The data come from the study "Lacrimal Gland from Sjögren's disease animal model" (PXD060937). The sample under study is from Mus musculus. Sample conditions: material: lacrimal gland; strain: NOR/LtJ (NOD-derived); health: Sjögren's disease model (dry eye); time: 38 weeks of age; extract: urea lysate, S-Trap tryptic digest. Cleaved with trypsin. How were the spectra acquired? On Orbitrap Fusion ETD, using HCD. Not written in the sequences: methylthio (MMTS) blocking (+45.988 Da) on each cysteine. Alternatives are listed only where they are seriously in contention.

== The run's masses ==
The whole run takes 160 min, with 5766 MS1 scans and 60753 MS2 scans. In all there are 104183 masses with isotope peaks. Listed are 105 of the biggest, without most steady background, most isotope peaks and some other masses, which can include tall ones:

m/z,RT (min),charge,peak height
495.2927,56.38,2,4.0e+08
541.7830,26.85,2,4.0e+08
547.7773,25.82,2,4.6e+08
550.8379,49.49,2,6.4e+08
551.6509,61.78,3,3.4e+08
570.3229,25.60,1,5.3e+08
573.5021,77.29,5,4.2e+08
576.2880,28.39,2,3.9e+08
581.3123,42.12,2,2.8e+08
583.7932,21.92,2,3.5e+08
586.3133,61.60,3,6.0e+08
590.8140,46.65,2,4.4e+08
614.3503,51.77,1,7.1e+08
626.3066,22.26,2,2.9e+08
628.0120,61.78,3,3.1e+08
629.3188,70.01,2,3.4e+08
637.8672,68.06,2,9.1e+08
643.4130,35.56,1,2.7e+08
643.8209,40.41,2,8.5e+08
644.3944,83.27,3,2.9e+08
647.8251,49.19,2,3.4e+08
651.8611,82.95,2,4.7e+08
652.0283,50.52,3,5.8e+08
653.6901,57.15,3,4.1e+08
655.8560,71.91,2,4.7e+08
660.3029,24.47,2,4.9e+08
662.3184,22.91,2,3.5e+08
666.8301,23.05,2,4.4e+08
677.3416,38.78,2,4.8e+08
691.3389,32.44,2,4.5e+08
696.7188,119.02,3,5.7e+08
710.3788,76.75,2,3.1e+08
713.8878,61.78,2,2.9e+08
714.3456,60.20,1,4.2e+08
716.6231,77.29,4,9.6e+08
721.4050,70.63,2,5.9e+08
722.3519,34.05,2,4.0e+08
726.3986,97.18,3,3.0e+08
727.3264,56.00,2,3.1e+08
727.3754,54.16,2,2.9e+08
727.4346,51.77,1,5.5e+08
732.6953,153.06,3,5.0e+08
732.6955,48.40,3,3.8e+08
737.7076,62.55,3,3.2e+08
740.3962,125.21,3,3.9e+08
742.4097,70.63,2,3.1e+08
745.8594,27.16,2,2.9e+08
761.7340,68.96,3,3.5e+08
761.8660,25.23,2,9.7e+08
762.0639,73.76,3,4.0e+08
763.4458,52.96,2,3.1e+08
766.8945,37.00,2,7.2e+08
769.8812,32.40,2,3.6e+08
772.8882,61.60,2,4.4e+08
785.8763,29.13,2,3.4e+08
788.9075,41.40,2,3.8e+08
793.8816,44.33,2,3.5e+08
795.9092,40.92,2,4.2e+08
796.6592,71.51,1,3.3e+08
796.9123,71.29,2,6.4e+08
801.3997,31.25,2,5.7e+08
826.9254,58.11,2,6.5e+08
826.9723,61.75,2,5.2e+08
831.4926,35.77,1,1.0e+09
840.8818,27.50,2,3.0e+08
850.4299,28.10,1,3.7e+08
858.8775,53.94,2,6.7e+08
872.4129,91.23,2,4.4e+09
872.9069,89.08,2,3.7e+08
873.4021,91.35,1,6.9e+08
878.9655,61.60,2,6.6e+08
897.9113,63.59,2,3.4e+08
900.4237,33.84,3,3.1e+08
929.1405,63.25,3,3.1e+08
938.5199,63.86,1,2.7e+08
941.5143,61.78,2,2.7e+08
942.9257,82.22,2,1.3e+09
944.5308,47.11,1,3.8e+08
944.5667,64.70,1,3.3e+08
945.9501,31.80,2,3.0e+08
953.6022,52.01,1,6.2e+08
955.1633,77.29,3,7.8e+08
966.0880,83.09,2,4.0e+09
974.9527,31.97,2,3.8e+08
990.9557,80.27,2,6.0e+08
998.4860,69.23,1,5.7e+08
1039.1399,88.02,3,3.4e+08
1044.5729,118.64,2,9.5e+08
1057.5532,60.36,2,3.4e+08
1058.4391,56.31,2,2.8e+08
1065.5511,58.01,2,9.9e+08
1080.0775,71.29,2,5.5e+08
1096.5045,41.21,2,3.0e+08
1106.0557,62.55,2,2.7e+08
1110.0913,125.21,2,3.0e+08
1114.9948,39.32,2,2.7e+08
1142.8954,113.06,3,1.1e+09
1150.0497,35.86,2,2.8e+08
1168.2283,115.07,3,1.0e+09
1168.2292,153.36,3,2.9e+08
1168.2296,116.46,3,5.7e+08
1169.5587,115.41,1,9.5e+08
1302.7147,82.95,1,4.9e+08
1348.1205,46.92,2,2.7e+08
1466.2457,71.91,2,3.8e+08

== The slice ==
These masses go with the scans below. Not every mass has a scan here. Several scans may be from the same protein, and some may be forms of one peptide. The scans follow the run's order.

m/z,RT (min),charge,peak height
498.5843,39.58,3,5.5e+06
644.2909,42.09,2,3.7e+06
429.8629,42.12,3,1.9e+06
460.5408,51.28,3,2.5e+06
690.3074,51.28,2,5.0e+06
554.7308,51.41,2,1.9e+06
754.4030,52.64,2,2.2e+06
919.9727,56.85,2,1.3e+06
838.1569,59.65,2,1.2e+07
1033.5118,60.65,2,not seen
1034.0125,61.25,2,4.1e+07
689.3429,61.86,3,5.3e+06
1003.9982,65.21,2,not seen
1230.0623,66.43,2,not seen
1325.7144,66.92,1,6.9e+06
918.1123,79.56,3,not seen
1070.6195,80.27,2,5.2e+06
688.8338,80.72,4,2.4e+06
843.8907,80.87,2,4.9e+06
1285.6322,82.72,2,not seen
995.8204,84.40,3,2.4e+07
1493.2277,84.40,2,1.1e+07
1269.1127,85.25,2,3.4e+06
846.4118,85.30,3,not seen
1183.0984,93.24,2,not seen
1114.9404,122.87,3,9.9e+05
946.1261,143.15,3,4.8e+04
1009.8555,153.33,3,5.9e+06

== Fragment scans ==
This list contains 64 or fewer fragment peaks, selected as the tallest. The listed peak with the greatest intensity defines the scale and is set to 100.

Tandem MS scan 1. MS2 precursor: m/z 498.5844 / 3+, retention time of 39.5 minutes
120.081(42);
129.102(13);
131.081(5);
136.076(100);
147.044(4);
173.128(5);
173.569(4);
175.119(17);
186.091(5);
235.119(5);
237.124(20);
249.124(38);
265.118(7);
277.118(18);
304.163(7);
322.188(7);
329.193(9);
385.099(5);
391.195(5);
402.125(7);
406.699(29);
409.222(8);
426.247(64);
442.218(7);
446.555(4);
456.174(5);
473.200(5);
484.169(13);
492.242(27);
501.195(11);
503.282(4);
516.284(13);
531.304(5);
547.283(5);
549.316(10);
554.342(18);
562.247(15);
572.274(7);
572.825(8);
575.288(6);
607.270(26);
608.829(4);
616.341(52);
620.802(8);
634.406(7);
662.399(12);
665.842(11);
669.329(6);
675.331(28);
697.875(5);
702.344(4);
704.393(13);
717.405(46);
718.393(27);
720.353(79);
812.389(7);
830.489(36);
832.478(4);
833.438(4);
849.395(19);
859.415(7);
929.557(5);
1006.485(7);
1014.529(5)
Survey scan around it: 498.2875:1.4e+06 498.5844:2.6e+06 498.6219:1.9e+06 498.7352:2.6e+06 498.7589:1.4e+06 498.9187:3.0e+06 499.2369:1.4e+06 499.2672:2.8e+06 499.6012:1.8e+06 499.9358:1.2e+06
Call: YN[Deamidated]GDNVIYKPPGR
ID confidence: 85%
Alternatives: YNGDN[Deamidated]VIYKPPGR, probability 15%
Peak annotations under the best match:
- 175.119: y1
- 329.193: y3
- 426.247: y4
- 554.342: y5
- 717.405: y6
- 830.489: y7
- 929.557: y8
- 665.842: y12++
- 409.222: y4-NH3
- 402.125: internal-N[Deamidated]GDN
- 136.076: Y immonium

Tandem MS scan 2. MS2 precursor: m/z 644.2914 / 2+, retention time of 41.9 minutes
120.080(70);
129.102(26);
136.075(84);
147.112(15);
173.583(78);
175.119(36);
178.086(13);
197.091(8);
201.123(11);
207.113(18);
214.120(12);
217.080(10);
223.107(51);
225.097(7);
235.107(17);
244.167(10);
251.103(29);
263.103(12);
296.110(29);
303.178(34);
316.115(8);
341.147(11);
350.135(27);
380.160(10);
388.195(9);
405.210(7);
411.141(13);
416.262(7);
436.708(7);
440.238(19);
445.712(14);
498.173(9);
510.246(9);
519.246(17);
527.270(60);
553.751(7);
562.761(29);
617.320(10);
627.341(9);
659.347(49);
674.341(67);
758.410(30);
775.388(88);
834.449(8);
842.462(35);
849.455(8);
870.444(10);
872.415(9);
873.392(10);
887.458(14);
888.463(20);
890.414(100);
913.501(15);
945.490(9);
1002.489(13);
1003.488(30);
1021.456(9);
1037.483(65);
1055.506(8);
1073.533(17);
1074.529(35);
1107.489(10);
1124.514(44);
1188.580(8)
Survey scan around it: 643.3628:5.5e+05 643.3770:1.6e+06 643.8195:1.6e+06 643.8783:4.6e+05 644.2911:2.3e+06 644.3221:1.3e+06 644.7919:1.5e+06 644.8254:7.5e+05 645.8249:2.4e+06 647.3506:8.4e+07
Call: YSFDTFSHQR
ID confidence: 99%
Alternatives: none in contention
Peak annotations:
- 175.119: y1
- 303.178: y2
- 440.238: y3
- 527.270: y4
- 674.341: y5
- 775.388: y6
- 388.195: y6++
- 890.414: y7
- 445.712: y7++
- 1037.483: y8
- 519.246: y8++
- 1124.514: y9
- 562.761: y9++
- 251.103: b2
- 510.246: y4-NH3
- 873.392: y7-NH3
- 436.708: y7-H2O++
- 1107.489: y9-NH3
- 553.751: y9-H2O++
- 380.160: b3-H2O
- 223.107: a2
- 207.113: internal-SF-CO
- 217.080: internal-DT
- 225.097: internal-SH
- 235.107: internal-SF
- 263.103: internal-FD
- 350.135: internal-SFD
- 120.080: F immonium
- 136.075: Y immonium

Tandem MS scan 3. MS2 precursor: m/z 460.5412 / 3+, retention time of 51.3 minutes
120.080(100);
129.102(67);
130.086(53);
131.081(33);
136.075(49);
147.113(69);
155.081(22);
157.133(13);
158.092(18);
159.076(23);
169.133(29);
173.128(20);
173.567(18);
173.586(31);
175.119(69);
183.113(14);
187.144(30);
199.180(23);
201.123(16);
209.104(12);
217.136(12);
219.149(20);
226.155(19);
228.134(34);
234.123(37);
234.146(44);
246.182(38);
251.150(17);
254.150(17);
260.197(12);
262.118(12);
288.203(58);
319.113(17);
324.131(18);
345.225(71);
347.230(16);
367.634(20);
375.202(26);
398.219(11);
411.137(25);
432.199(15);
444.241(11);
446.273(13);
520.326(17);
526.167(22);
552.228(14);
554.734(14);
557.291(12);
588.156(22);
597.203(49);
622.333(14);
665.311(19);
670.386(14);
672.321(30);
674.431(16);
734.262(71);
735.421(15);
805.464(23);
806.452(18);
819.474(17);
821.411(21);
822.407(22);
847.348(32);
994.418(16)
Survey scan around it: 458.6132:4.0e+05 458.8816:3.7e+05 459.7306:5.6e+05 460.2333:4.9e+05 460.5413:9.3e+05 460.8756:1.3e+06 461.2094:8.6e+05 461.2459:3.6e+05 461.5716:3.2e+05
Call: GTINFLHADCDK
ID confidence: 99%
Alternatives: none in contention
Peak annotations:
- 147.113: y1
- 411.137: y3
- 526.167: y4
- 597.203: y5
- 734.262: y6
- 367.634: y6++
- 847.348: y7
- 994.418: y8
- 554.734: y9++
- 159.076: b2
- 129.102: y1-H2O
- 130.086: y1-NH3
- 254.150: b3-H2O
- 131.081: a2
- 324.131: internal-HAD
- 375.202: internal-INF
- 398.219: internal-FLH
- 120.080: F immonium

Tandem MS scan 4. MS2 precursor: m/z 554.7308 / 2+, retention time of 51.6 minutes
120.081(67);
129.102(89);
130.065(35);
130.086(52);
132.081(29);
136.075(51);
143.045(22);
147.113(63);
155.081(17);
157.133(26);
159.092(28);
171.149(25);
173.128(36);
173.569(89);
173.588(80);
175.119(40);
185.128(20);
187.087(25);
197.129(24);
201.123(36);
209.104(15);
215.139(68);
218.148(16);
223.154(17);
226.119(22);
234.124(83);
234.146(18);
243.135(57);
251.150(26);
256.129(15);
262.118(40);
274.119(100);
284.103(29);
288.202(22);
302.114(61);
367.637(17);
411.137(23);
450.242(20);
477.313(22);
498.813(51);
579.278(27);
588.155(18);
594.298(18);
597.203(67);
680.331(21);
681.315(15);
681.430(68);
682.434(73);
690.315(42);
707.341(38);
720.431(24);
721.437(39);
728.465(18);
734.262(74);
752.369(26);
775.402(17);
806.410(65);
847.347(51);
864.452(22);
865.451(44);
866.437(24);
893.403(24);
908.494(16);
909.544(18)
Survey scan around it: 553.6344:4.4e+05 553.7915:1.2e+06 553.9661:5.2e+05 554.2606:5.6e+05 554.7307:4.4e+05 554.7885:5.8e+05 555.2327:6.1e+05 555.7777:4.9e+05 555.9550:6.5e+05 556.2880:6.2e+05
Relative to scan 3, the neutral mass is about 271.15 Da lighter. Recurring here: scan 3's y1, y3, y5, y6, y6++ and y7.
Call: NFLHADCDK
ID confidence: 99%
Alternatives: none in contention
Peak annotations:
- 147.113: y1
- 411.137: y3
- 597.203: y5
- 734.262: y6
- 367.637: y6++
- 847.347: y7
- 262.118: b2
- 129.102: y1-H2O
- 130.086: y1-NH3
- 234.124: a2
- 120.081: F immonium

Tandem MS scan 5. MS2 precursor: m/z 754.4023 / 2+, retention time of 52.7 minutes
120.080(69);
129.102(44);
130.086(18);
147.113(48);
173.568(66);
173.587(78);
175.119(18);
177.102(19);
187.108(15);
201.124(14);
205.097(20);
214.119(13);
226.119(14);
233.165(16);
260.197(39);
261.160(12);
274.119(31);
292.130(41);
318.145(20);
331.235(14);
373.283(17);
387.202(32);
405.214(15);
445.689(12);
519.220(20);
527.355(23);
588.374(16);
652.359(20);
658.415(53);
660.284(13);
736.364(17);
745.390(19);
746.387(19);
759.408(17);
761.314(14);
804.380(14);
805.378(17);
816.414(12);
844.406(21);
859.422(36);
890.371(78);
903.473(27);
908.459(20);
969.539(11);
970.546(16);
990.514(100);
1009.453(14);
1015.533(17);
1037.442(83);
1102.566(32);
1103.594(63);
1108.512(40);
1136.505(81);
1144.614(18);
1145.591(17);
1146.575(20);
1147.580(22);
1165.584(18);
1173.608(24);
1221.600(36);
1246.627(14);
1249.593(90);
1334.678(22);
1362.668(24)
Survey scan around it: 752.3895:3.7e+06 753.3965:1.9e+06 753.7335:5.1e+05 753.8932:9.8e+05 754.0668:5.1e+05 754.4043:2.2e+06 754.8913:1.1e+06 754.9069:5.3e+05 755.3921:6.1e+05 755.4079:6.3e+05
Call: GFSLLSAEDKEALK
ID confidence: 99%
Alternatives: none in contention
Peak annotations:
- 147.113: y1
- 260.197: y2
- 331.235: y3
- 588.374: y5
- 903.473: y8
- 990.514: y9
- 1103.594: y10
- 652.359: y12++
- 205.097: b2
- 292.130: b3
- 405.214: b4
- 129.102: y1-H2O
- 130.086: y1-NH3
- 274.119: b3-H2O
- 387.202: b4-H2O
- 177.102: a2
- 745.390: parent-H2O++
- 120.080: F immonium
Likely interfering peptide: RTEMENEFVLIK (2+, m/z 754.89): y3 373.283, b7 890.371, b8 1037.442, b9 1136.505, b10 1249.593, b11 1362.668

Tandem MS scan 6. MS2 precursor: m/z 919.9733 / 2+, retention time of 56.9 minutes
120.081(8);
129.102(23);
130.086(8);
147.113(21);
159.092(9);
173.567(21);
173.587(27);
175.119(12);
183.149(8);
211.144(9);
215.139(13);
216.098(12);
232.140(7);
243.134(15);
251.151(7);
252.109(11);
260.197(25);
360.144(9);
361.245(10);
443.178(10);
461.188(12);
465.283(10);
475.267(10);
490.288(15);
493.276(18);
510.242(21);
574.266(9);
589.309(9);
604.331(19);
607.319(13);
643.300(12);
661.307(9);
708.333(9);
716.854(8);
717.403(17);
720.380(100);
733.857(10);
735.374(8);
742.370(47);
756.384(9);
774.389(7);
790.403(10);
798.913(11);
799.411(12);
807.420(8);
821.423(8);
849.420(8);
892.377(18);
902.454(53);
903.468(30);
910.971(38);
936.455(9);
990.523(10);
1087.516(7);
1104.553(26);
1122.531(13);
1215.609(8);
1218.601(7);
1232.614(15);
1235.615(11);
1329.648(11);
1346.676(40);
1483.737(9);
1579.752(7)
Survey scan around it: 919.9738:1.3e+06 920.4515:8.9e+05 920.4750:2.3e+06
Call: ELLHNQNSWLNTELK
ID confidence: 99%
Alternatives: none in contention
Peak annotations:
- 147.113: y1
- 260.197: y2
- 490.288: y4
- 604.331: y5
- 717.403: y6
- 990.523: y8
- 1104.553: y9
- 1232.614: y10
- 1346.676: y11
- 1483.737: y12
- 742.370: y12++
- 798.913: y13++
- 243.134: b2
- 493.276: b4
- 607.319: b5
- 735.374: b6
- 849.420: b7
- 936.455: b8
- 1122.531: b9
- 1235.615: b10
- 1579.752: b13
- 129.102: y1-H2O
- 130.086: y1-NH3
- 1215.609: y10-NH3
- 1329.648: y11-NH3
- 733.857: y12-NH3++
- 790.403: y13-NH3++
- 475.267: b4-H2O
- 589.309: b5-H2O
- 1218.601: b10-NH3
- 716.854: b12-H2O++
- 215.139: a2
- 465.283: a4
- 821.423: a7
- 910.971: parent-H2O++
- 216.098: internal-NT
- 251.151: internal-LH
- 252.109: internal-HN
- 159.092: W immonium
- 799.411: y13++ M+1

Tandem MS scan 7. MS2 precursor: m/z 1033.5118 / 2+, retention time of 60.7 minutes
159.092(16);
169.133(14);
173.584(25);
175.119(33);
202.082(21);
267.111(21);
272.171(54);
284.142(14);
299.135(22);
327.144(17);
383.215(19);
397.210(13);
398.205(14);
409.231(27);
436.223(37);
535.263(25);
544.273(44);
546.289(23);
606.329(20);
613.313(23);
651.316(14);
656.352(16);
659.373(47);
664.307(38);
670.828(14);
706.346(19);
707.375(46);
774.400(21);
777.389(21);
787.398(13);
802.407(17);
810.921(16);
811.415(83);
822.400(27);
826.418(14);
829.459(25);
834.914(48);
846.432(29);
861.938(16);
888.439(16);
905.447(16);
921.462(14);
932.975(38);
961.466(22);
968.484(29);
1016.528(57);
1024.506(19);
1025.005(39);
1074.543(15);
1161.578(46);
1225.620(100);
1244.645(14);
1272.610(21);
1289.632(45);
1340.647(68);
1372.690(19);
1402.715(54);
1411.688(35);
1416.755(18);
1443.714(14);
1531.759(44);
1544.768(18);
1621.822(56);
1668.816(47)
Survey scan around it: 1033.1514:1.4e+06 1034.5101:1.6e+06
Call: SNPVHEIQSLDEVTNLDR
ID confidence: 99%
Alternatives: none in contention
Peak annotations:
- 175.119: y1
- 846.432: y7
- 961.466: y8
- 1074.543: y9
- 1161.578: y10
- 1289.632: y11
- 1402.715: y12
- 1531.759: y13
- 1668.816: y14
- 834.914: y14++
- 932.975: y16++
- 202.082: b2
- 299.135: b3
- 398.205: b4
- 535.263: b5
- 664.307: b6
- 777.389: b7
- 905.447: b8
- 1272.610: y11-NH3
- 1024.506: parent-H2O++
- 1025.005: parent-NH3++

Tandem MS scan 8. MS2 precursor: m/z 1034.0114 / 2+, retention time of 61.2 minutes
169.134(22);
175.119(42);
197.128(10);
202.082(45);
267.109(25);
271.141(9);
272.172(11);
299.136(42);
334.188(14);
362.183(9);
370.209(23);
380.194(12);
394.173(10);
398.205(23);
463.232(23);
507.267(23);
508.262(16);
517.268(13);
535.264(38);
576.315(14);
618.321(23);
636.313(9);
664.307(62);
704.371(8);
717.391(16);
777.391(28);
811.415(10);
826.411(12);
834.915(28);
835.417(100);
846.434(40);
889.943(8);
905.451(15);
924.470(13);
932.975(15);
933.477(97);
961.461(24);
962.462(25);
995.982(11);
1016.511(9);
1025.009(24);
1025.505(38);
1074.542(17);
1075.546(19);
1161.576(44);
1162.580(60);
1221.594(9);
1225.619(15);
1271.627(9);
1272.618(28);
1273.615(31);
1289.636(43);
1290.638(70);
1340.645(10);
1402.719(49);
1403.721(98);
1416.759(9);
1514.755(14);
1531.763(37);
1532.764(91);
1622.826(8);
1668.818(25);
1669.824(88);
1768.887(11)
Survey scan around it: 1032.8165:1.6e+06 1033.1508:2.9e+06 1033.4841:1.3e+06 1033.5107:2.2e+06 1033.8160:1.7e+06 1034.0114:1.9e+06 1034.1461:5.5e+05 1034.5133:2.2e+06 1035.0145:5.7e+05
Call: SNPVHEIQSLDEVTNLDR at M+1
ID confidence: 90%
Alternatives: none in contention
Peak annotations:
- 175.119: y1
- 618.321: y5
- 717.391: y6
- 846.434: y7
- 961.461: y8
- 1074.542: y9
- 1161.576: y10
- 1289.636: y11
- 1402.719: y12
- 1531.763: y13
- 1668.818: y14
- 834.915: y14++
- 932.975: y16++
- 202.082: b2
- 299.136: b3
- 398.205: b4
- 535.264: b5
- 664.307: b6
- 777.391: b7
- 905.451: b8
- 1271.627: y11-H2O
- 1272.618: y11-NH3
- 636.313: y11-H2O++
- 924.470: y16-NH3++
- 380.194: b4-H2O
- 271.141: a3
- 370.209: a4
- 507.267: a5
- 1025.009: parent-NH3++
- 169.134: internal-PV-CO
- 197.128: internal-PV
- 267.109: internal-HE
- 334.188: internal-PVH
- 463.232: internal-PVHE
- 576.315: internal-PVHEI
- 704.371: internal-PVHEIQ
- 835.417: y14++ M+1
- 933.477: y16++ M+1
- 962.462: y8 M+1
- 1025.505: parent-NH3++ M+1
- 1075.546: y9 M+1
- 1162.580: y10 M+1
- 1273.615: y11-NH3 M+1
- 1290.638: y11 M+1
- 1403.721: y12 M+1
- 1532.764: y13 M+1
- 1669.824: y14 M+1

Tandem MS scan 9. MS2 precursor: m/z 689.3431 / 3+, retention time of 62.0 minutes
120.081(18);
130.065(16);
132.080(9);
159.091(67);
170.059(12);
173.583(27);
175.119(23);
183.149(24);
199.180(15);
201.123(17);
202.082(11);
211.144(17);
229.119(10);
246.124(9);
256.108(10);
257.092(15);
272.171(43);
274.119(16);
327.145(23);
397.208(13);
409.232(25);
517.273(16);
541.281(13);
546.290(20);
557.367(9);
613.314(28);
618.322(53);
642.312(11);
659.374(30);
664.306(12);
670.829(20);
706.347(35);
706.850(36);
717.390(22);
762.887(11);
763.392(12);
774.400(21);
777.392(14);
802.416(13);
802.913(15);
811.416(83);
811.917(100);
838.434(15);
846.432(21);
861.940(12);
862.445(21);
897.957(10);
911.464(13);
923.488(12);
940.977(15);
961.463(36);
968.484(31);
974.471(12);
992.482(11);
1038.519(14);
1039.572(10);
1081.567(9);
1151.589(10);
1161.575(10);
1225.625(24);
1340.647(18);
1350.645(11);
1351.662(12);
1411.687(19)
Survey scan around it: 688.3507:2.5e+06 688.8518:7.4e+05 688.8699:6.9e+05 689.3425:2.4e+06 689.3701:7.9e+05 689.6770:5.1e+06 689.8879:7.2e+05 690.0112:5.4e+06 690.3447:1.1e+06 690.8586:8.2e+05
Same neutral mass as scan 7, in a different charge state. Recurring here: that scan's b2, b6, b7, y1, y7, y8 and y10.
Call: SNPVHEIQSLDEVTNLDR
ID confidence: 99%
Alternatives: none in contention
Peak annotations:
- 175.119: y1
- 517.273: y4
- 618.322: y5
- 717.390: y6
- 846.432: y7
- 961.463: y8
- 1161.575: y10
- 202.082: b2
- 664.306: b6
- 777.392: b7
- 992.482: b9
- 974.471: b9-H2O

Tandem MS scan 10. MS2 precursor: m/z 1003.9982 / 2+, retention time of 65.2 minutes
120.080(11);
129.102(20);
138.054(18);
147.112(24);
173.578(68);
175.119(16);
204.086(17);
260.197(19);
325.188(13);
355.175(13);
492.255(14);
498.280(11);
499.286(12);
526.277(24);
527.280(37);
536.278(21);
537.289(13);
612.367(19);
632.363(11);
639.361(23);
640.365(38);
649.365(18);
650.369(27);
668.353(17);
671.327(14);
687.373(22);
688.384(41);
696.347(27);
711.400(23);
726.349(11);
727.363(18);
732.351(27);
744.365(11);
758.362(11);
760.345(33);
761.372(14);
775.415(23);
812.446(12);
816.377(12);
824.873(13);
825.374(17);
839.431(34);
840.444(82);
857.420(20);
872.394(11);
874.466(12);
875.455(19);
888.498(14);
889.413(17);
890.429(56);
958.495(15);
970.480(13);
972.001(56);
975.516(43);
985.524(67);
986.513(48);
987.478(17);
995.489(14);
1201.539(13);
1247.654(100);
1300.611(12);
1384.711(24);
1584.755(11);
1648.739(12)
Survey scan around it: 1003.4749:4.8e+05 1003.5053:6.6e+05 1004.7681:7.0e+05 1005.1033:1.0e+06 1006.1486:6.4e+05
Call: FSQM[Oxidation]LHPIFEEASDVIK
ID confidence: 90%
Alternatives: none in contention
Peak annotations:
- 147.112: y1
- 260.197: y2
- 632.363: y6
- 1247.654: y11
- 1384.711: y12
- 760.345: b6
- 970.480: b8
- 1648.739: b14
- 824.873: b14++
- 129.102: y1-H2O
- 696.347: b6-CH4SO
- 732.351: a6
- 972.001: parent-CH4SO++
- 995.489: parent-NH3++
- 120.080: F immonium
- 825.374: b14++ M+1

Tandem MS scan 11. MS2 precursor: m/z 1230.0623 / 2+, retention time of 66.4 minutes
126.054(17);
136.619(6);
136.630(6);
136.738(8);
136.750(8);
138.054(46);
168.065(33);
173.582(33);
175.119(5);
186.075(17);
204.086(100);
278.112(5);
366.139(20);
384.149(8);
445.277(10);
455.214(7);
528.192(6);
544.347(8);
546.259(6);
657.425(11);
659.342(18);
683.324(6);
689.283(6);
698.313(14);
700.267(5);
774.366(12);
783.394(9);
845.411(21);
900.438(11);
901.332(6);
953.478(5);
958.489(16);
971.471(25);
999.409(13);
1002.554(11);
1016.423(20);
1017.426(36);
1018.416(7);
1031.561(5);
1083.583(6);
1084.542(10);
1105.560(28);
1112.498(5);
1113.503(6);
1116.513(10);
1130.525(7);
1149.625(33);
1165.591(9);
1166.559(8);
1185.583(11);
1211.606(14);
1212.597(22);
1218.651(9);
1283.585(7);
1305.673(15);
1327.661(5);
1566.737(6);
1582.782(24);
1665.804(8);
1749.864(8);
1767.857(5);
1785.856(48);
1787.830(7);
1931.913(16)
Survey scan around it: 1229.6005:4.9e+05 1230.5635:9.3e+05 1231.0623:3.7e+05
Call: N[Glycan:HexNAc2Hex2Fuc1]YSIFLADINQER
ID confidence: 90%
Alternatives: none in contention
Peak annotations:
- 175.119: y1
- 546.259: y4
- 659.342: y5
- 774.366: y6
- 845.411: y7
- 958.489: y8
- 1105.560: y9
- 1218.651: y10
- 1305.673: y11
- 278.112: b2
- 138.054: oxonium HexNAc fragment
- 168.065: oxonium HexNAc-2H2O
- 186.075: oxonium HexNAc-H2O
- 204.086: oxonium HexNAc
- 366.139: oxonium HexHexNAc
- 528.192: oxonium Hex2HexNAc
- 1582.782: Y0
- 1785.856: Y1
- 1931.913: Y1+Fuc
- 445.277: internal-IFLA

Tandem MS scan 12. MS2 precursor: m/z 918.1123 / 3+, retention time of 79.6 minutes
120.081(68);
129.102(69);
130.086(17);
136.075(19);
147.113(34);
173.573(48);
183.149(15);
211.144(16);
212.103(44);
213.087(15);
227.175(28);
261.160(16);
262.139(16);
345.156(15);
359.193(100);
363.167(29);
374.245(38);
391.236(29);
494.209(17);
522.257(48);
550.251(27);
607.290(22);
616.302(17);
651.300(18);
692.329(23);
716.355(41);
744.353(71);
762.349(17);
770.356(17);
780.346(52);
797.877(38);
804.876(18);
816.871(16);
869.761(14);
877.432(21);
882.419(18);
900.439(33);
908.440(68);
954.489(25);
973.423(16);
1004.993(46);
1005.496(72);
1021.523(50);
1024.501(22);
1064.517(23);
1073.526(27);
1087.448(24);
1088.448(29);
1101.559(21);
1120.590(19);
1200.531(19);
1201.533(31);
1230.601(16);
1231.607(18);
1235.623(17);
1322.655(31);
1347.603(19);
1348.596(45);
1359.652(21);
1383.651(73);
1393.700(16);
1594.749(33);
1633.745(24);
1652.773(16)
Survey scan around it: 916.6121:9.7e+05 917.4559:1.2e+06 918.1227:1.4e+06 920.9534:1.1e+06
Call: FSQMLHPIFEEASDVIKEEYPDK
ID confidence: 99%
Alternatives: none in contention
Peak annotations:
- 147.113: y1
- 262.139: y2
- 359.193: y3
- 522.257: y4
- 651.300: y5
- 780.346: y6
- 908.440: y7
- 1021.523: y8
- 1120.590: y9
- 1235.623: y10
- 1322.655: y11
- 1393.700: y12
- 1004.993: y17++
- 1073.526: y18++
- 363.167: b3
- 494.209: b4
- 607.290: b5
- 744.353: b6
- 954.489: b8
- 1101.559: b9
- 1230.601: b10
- 1359.652: b11
- 816.871: b14++
- 129.102: y1-H2O
- 130.086: y1-NH3
- 1064.517: y18-H2O++
- 345.156: b3-H2O
- 716.355: a6
- 183.149: internal-PI-CO
- 211.144: internal-PI
- 213.087: internal-PD
- 261.160: internal-IF
- 550.251: internal-KEEY
- 616.302: internal-PIFEE
- 120.081: F immonium
- 136.075: Y immonium
- 1005.496: y17++ M+1
- 1231.607: b10 M+1

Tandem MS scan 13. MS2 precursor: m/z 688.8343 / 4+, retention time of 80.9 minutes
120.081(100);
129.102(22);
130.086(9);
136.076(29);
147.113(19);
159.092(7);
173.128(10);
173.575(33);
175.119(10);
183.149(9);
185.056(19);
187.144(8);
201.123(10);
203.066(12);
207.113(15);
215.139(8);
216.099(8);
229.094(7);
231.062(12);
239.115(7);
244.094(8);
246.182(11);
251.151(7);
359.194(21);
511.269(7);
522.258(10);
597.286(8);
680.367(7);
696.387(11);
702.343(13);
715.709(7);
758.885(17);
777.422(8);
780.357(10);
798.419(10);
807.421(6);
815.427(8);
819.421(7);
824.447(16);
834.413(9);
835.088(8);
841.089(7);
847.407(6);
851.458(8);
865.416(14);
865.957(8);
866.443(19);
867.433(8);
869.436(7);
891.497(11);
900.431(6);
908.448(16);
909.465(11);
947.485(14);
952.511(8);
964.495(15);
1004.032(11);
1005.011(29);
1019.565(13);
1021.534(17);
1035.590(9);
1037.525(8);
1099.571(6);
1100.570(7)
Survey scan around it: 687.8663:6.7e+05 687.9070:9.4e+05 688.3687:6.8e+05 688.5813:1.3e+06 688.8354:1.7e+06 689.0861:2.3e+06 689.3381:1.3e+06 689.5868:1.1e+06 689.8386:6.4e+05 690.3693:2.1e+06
Same neutral mass as scan 12, in a different charge state. Shared peaks include that scan's y1, y3, y4, y6, y7, y8 and y17++.
Call: FSQMLHPIFEEASDVIKEEYPDK
ID confidence: 90%
Alternatives: none in contention
Peak annotations:
- 147.113: y1
- 359.194: y3
- 522.258: y4
- 780.357: y6
- 908.448: y7
- 1021.534: y8
- 511.269: y8++
- 1005.011: y17++
- 129.102: y1-H2O
- 130.086: y1-NH3
- 947.485: y16-H2O++
- 207.113: a2
- 120.081: F immonium
- 136.076: Y immonium

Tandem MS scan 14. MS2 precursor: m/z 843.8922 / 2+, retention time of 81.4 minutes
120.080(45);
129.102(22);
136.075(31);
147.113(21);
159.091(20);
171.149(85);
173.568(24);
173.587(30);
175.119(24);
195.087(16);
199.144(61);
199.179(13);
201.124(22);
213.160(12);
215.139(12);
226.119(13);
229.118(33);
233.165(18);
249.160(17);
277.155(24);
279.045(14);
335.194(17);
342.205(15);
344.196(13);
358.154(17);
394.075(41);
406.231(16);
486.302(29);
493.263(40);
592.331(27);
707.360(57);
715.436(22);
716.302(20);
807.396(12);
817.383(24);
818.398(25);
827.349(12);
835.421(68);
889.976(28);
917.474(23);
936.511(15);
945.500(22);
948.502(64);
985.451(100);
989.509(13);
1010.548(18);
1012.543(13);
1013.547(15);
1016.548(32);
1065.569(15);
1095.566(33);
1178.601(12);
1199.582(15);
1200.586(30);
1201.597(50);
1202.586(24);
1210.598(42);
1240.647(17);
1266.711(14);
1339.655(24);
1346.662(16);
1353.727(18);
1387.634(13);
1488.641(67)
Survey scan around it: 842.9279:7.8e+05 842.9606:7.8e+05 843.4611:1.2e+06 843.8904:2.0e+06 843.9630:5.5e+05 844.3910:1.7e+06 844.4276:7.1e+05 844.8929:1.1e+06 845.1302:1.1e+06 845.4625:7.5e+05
Call: VVCEDFLQDVSASTK
ID confidence: 99%
Alternatives: none in contention
Peak annotations:
- 147.113: y1
- 335.194: y3
- 406.231: y4
- 493.263: y5
- 592.331: y6
- 707.360: y7
- 835.421: y8
- 948.502: y9
- 1095.566: y10
- 1210.598: y11
- 1488.641: y13
- 199.144: b2
- 129.102: y1-H2O
- 818.398: y8-NH3
- 171.149: a2
- 394.075: internal-CED
- 120.080: F immonium

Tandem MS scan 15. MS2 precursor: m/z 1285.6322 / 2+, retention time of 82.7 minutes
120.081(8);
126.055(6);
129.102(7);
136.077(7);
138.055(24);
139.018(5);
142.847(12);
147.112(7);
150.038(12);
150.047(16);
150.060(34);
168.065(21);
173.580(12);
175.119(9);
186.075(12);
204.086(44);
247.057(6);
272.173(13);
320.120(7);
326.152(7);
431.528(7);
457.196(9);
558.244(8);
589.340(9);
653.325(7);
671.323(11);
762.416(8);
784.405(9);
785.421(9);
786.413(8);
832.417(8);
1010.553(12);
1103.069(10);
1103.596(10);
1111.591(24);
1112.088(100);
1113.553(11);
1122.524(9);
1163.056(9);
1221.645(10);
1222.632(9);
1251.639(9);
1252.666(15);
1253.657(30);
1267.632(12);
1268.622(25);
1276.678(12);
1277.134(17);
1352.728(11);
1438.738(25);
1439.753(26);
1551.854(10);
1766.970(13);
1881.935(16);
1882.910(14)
Call: CPTPPMMTLISVGGQHQGVFGLPR at M+1
ID confidence: 90%
Alternatives: none in contention
Peak annotations:
- 175.119: y1
- 272.173: y2
- 589.340: y5
- 1010.553: y9
- 1252.666: y12
- 1438.738: y14
- 1551.854: y15
- 1111.591: y21++
- 247.057: b2
- 1103.069: y21-NH3++
- 120.081: F immonium
- 1112.088: y21++ M+1
- 1439.753: y14 M+1

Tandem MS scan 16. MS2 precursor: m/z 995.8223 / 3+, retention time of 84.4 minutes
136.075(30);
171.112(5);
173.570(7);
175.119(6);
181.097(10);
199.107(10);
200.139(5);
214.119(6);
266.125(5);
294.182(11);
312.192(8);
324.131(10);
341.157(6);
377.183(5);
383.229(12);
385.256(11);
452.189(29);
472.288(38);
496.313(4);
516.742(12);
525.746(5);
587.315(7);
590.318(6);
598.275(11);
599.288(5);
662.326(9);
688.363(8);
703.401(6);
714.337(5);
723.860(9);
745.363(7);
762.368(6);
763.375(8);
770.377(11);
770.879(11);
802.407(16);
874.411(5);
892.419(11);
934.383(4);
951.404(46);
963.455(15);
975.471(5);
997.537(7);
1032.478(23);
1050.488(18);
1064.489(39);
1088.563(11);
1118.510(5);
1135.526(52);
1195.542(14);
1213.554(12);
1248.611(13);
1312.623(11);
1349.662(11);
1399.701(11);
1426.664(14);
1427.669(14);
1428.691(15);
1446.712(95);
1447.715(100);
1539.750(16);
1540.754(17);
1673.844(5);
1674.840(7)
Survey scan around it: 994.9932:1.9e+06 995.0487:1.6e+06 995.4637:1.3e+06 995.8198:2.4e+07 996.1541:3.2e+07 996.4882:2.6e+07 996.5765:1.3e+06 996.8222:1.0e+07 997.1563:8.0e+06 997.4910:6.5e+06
Call: ADHQPLTEASYVNLPTIALCNTDSPLR
ID confidence: 99%
Alternatives: none in contention
Peak annotations:
- 175.119: y1
- 385.256: y3
- 472.288: y4
- 587.315: y5
- 688.363: y6
- 802.407: y7
- 951.404: y8
- 1064.489: y9
- 1135.526: y10
- 1248.611: y11
- 1349.662: y12
- 1446.712: y13
- 723.860: y13++
- 1673.844: y15
- 324.131: b3
- 452.189: b4
- 662.326: b6
- 763.375: b7
- 892.419: b8
- 963.455: b9
- 1050.488: b10
- 525.746: b10++
- 1213.554: b11
- 1312.623: b12
- 1426.664: b13
- 1539.750: b14
- 770.377: b14++
- 934.383: y8-NH3
- 1118.510: y10-NH3
- 1428.691: y13-H2O
- 745.363: b7-H2O
- 874.411: b8-H2O
- 1032.478: b10-H2O
- 516.742: b10-H2O++
- 1195.542: b11-H2O
- 598.275: b11-H2O++
- 171.112: internal-PT-CO
- 181.097: internal-PT-H2O
- 199.107: internal-PT
- 214.119: internal-VN
- 266.125: internal-HQ
- 294.182: internal-PLT-H2O
- 312.192: internal-PLT
- 377.183: internal-YVN
- 383.229: internal-PTIA
- 496.313: internal-PTIAL
- 136.075: Y immonium
- 770.879: b14++ M+1
- 1427.669: b13 M+1
- 1447.715: y13 M+1
- 1540.754: b14 M+1
- 1674.840: y15 M+1

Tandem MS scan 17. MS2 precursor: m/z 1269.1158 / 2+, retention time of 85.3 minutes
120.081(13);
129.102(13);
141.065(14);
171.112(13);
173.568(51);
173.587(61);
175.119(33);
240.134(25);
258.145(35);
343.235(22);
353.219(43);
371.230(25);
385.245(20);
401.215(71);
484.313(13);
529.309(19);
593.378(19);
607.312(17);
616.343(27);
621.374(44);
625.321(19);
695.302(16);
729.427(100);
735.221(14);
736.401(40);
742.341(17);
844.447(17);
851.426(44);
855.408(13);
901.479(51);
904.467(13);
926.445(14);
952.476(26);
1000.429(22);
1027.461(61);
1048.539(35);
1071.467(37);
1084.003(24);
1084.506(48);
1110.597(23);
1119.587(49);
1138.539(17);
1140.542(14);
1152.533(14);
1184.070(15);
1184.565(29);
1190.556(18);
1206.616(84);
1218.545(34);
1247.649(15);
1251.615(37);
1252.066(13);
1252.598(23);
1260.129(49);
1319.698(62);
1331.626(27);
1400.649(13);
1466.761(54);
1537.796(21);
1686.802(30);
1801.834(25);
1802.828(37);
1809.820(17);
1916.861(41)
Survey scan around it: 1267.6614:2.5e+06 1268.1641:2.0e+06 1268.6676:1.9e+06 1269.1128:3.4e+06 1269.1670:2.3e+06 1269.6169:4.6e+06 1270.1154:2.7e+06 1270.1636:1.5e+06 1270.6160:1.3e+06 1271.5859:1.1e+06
Call: VASILHDDCAFLSAFGDLSKPER
ID confidence: 99%
Alternatives: none in contention
Peak annotations:
- 175.119: y1
- 401.215: y3
- 529.309: y4
- 616.343: y5
- 729.427: y6
- 844.447: y7
- 901.479: y8
- 1048.539: y9
- 1119.587: y10
- 1206.616: y11
- 1319.698: y12
- 1466.761: y13
- 1537.796: y14
- 1686.802: y15
- 1801.834: y16
- 1916.861: y17
- 1027.461: y18++
- 1084.003: y19++
- 1140.542: y20++
- 1184.070: y21++
- 171.112: b2
- 258.145: b3
- 371.230: b4
- 484.313: b5
- 621.374: b6
- 736.401: b7
- 851.426: b8
- 1000.429: b9
- 1071.467: b10
- 1218.545: b11
- 1331.626: b12
- 240.134: b3-H2O
- 353.219: b4-H2O
- 1400.649: b13-H2O
- 343.235: a4
- 593.378: a6
- 1260.129: parent-H2O++
- 385.245: internal-ASIL
- 120.081: F immonium
- 1084.506: y19++ M+1
- 1184.565: y21++ M+1
- 1802.828: y16 M+1

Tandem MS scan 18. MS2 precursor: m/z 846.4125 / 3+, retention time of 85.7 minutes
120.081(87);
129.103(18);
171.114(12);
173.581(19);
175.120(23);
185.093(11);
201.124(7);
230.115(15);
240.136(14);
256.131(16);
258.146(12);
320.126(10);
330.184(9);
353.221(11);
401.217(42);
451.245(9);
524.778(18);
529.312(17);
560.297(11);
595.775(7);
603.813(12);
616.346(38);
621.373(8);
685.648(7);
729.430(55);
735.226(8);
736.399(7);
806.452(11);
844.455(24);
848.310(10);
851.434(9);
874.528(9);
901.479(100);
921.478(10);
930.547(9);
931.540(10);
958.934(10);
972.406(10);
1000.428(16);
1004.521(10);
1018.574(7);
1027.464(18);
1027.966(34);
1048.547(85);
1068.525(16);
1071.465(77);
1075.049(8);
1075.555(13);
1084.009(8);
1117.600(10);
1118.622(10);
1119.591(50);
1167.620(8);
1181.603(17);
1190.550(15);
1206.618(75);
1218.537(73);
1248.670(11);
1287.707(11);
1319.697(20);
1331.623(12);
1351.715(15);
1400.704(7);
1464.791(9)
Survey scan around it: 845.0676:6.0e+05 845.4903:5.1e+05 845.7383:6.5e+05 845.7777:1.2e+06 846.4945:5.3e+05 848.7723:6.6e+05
Same neutral mass as scan 17, at another charge and at about the same time. Shared peaks include scan 17's y7, y8, y9, y10, y11, y12, y18++ and y19++.
Call: VASILHDDCAFLSAFGDLSKPER
ID confidence: 99%
Alternatives: none in contention
Peak annotations:
- 175.120: y1
- 401.217: y3
- 529.312: y4
- 616.346: y5
- 729.430: y6
- 844.455: y7
- 901.479: y8
- 451.245: y8++
- 1048.547: y9
- 524.778: y9++
- 1119.591: y10
- 560.297: y10++
- 1206.618: y11
- 603.813: y11++
- 1319.697: y12
- 958.934: y17++
- 1027.464: y18++
- 1084.009: y19++
- 171.114: b2
- 258.146: b3
- 621.373: b6
- 736.399: b7
- 851.434: b8
- 1000.428: b9
- 1071.465: b10
- 1218.537: b11
- 1331.623: b12
- 240.136: b3-H2O
- 353.221: b4-H2O
- 201.124: internal-SI
- 320.126: internal-FGD
- 120.081: F immonium
- 1027.966: y18++ M+1

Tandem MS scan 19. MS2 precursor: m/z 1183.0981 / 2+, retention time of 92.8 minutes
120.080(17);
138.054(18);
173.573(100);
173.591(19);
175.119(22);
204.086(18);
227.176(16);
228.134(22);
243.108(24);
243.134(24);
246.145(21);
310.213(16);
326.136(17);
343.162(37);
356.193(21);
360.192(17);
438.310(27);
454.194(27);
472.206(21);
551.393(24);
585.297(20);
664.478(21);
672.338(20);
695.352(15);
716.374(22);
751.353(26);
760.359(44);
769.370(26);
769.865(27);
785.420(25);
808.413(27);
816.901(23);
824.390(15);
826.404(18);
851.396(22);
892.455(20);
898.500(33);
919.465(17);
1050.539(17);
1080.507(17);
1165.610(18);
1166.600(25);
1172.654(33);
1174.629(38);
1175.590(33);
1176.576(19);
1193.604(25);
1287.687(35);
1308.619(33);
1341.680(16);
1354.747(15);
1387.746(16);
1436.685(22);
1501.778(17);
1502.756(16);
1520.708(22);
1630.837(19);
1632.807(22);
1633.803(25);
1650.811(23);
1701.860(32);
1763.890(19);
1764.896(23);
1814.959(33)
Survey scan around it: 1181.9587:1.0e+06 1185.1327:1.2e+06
Call: EENVEIHQTLDQTLLELNNL
ID confidence: 99%
Alternatives: none in contention
Peak annotations:
- 246.145: y2
- 360.192: y3
- 472.206: b4
- 851.396: b7
- 1080.507: b9
- 1193.604: b10
- 1308.619: b11
- 1436.685: b12
- 769.370: b13++
- 1650.811: b14
- 1763.890: b15
- 228.134: y2-H2O
- 343.162: y3-NH3
- 585.297: y5-NH3
- 454.194: b4-H2O
- 1175.590: b10-H2O
- 1176.576: b10-NH3
- 1520.708: b13-NH3
- 760.359: b13-H2O++
- 1632.807: b14-H2O
- 1633.803: b14-NH3
- 816.901: b14-H2O++
- 769.865: b13++ M+1
- 1764.896: b15 M+1

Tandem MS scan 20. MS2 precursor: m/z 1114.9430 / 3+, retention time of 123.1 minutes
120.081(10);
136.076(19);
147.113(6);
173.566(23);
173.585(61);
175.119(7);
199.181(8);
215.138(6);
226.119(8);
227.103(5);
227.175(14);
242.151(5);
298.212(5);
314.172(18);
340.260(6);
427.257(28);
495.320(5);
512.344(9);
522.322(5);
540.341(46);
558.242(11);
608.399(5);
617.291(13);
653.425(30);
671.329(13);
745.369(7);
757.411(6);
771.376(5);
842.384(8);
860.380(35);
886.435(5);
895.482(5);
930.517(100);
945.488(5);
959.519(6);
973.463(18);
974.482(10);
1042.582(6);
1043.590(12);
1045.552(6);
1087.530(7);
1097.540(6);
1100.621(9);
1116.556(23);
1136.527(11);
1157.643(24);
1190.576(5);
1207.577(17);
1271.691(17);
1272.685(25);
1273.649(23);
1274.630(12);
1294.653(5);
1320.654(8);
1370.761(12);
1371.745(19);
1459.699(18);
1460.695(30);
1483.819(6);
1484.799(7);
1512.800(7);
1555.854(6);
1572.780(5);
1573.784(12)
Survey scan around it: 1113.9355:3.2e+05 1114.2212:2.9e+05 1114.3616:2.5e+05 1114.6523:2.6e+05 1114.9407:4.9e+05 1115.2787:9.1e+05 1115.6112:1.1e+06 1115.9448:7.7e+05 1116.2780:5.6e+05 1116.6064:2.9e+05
Call: ILAELLPQYLDQDLYAIVNGGIPETTELLK
ID confidence: 90%
Alternatives: none in contention
Peak annotations:
- 147.113: y1
- 930.517: y8
- 1043.590: y9
- 1100.621: y10
- 1157.643: y11
- 1271.691: y12
- 1370.761: y13
- 1483.819: y14
- 227.175: b2
- 298.212: b3
- 427.257: b4
- 540.341: b5
- 653.425: b6
- 1512.800: b13
- 522.322: b5-H2O
- 199.181: a2
- 512.344: a5
- 1484.799: a13
- 314.172: internal-LAE
- 558.242: internal-PETTE
- 617.291: internal-PQYLD
- 671.329: internal-PETTEL
- 136.076: Y immonium
- 1272.685: y12 M+1

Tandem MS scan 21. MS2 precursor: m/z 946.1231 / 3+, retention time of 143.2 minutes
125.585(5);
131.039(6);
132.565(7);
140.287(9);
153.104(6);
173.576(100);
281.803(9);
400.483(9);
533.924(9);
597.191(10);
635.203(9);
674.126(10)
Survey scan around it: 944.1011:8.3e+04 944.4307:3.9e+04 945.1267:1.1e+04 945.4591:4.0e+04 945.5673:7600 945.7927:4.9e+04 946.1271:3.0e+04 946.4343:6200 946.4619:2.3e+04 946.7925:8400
Call: no peptide assigned

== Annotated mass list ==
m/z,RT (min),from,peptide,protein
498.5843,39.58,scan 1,YN[Deamidated]GDNVIYKPPGR (site uncertain),Erp44
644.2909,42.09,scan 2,YSFDTFSHQR,Aldh3a2
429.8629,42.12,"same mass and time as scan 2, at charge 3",YSFDTFSHQR,Aldh3a2
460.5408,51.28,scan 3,GTINFLHADCDK,Erp44
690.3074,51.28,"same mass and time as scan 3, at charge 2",GTINFLHADCDK,Erp44
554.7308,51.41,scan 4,NFLHADCDK,Erp44
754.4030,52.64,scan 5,GFSLLSAEDKEALK,Parp1
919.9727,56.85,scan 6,ELLHNQNSWLNTELK,Tpr
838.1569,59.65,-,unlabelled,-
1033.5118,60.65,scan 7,SNPVHEIQSLDEVTNLDR,Erp44
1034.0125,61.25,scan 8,SNPVHEIQSLDEVTNLDR at M+1,Erp44
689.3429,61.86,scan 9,SNPVHEIQSLDEVTNLDR,Erp44
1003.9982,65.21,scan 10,FSQM[Oxidation]LHPIFEEASDVIK,Erp44
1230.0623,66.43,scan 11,N[Glycan:HexNAc2Hex2Fuc1]YSIFLADINQER,Ppt1
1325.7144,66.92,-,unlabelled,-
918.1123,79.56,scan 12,FSQMLHPIFEEASDVIKEEYPDK,Erp44
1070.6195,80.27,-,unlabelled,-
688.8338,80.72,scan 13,FSQMLHPIFEEASDVIKEEYPDK,Erp44
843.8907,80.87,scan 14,VVCEDFLQDVSASTK,Parp1
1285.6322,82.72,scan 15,CPTPPMMTLISVGGQHQGVFGLPR at M+1,Ppt1
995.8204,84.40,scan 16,ADHQPLTEASYVNLPTIALCNTDSPLR,Rpsa
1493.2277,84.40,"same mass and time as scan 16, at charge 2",ADHQPLTEASYVNLPTIALCNTDSPLR,Rpsa
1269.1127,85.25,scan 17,VASILHDDCAFLSAFGDLSKPER,Erp44
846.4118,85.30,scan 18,VASILHDDCAFLSAFGDLSKPER,Erp44
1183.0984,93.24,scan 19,EENVEIHQTLDQTLLELNNL,Tpm2
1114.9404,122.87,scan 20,ILAELLPQYLDQDLYAIVNGGIPETTELLK,Aldh3a2
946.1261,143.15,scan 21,unlabelled,-
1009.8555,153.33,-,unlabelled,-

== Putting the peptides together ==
- Scans 1, 3, 4, 7, 8, 9, 10, 12, 13, 17 and 18: 7 peptides of Endoplasmic reticulum resident protein 44 (Erp44, Q9D1Q6). These scans cover residues 60-82, 141-158, 181-216 and 292-303 of its 406 residues.
- Scans 2 and 20: 2 peptides of Aldehyde dehydrogenase family 3 member A2 (Aldh3a2, P47740). These scans cover residues 146-175 and 414-423 of its 484 residues.
- Scans 5 and 14: 2 peptides of Poly [ADP-ribose] polymerase (Parp1, Q921K2). These scans cover residues 183-196 and 454-468 of its 1014 residues.
- Scans 11 and 15: 2 peptides of Palmitoyl-protein thioesterase 1 (Ppt1, O88531). These scans cover residues 128-151 and 197-209 of its 306 residues.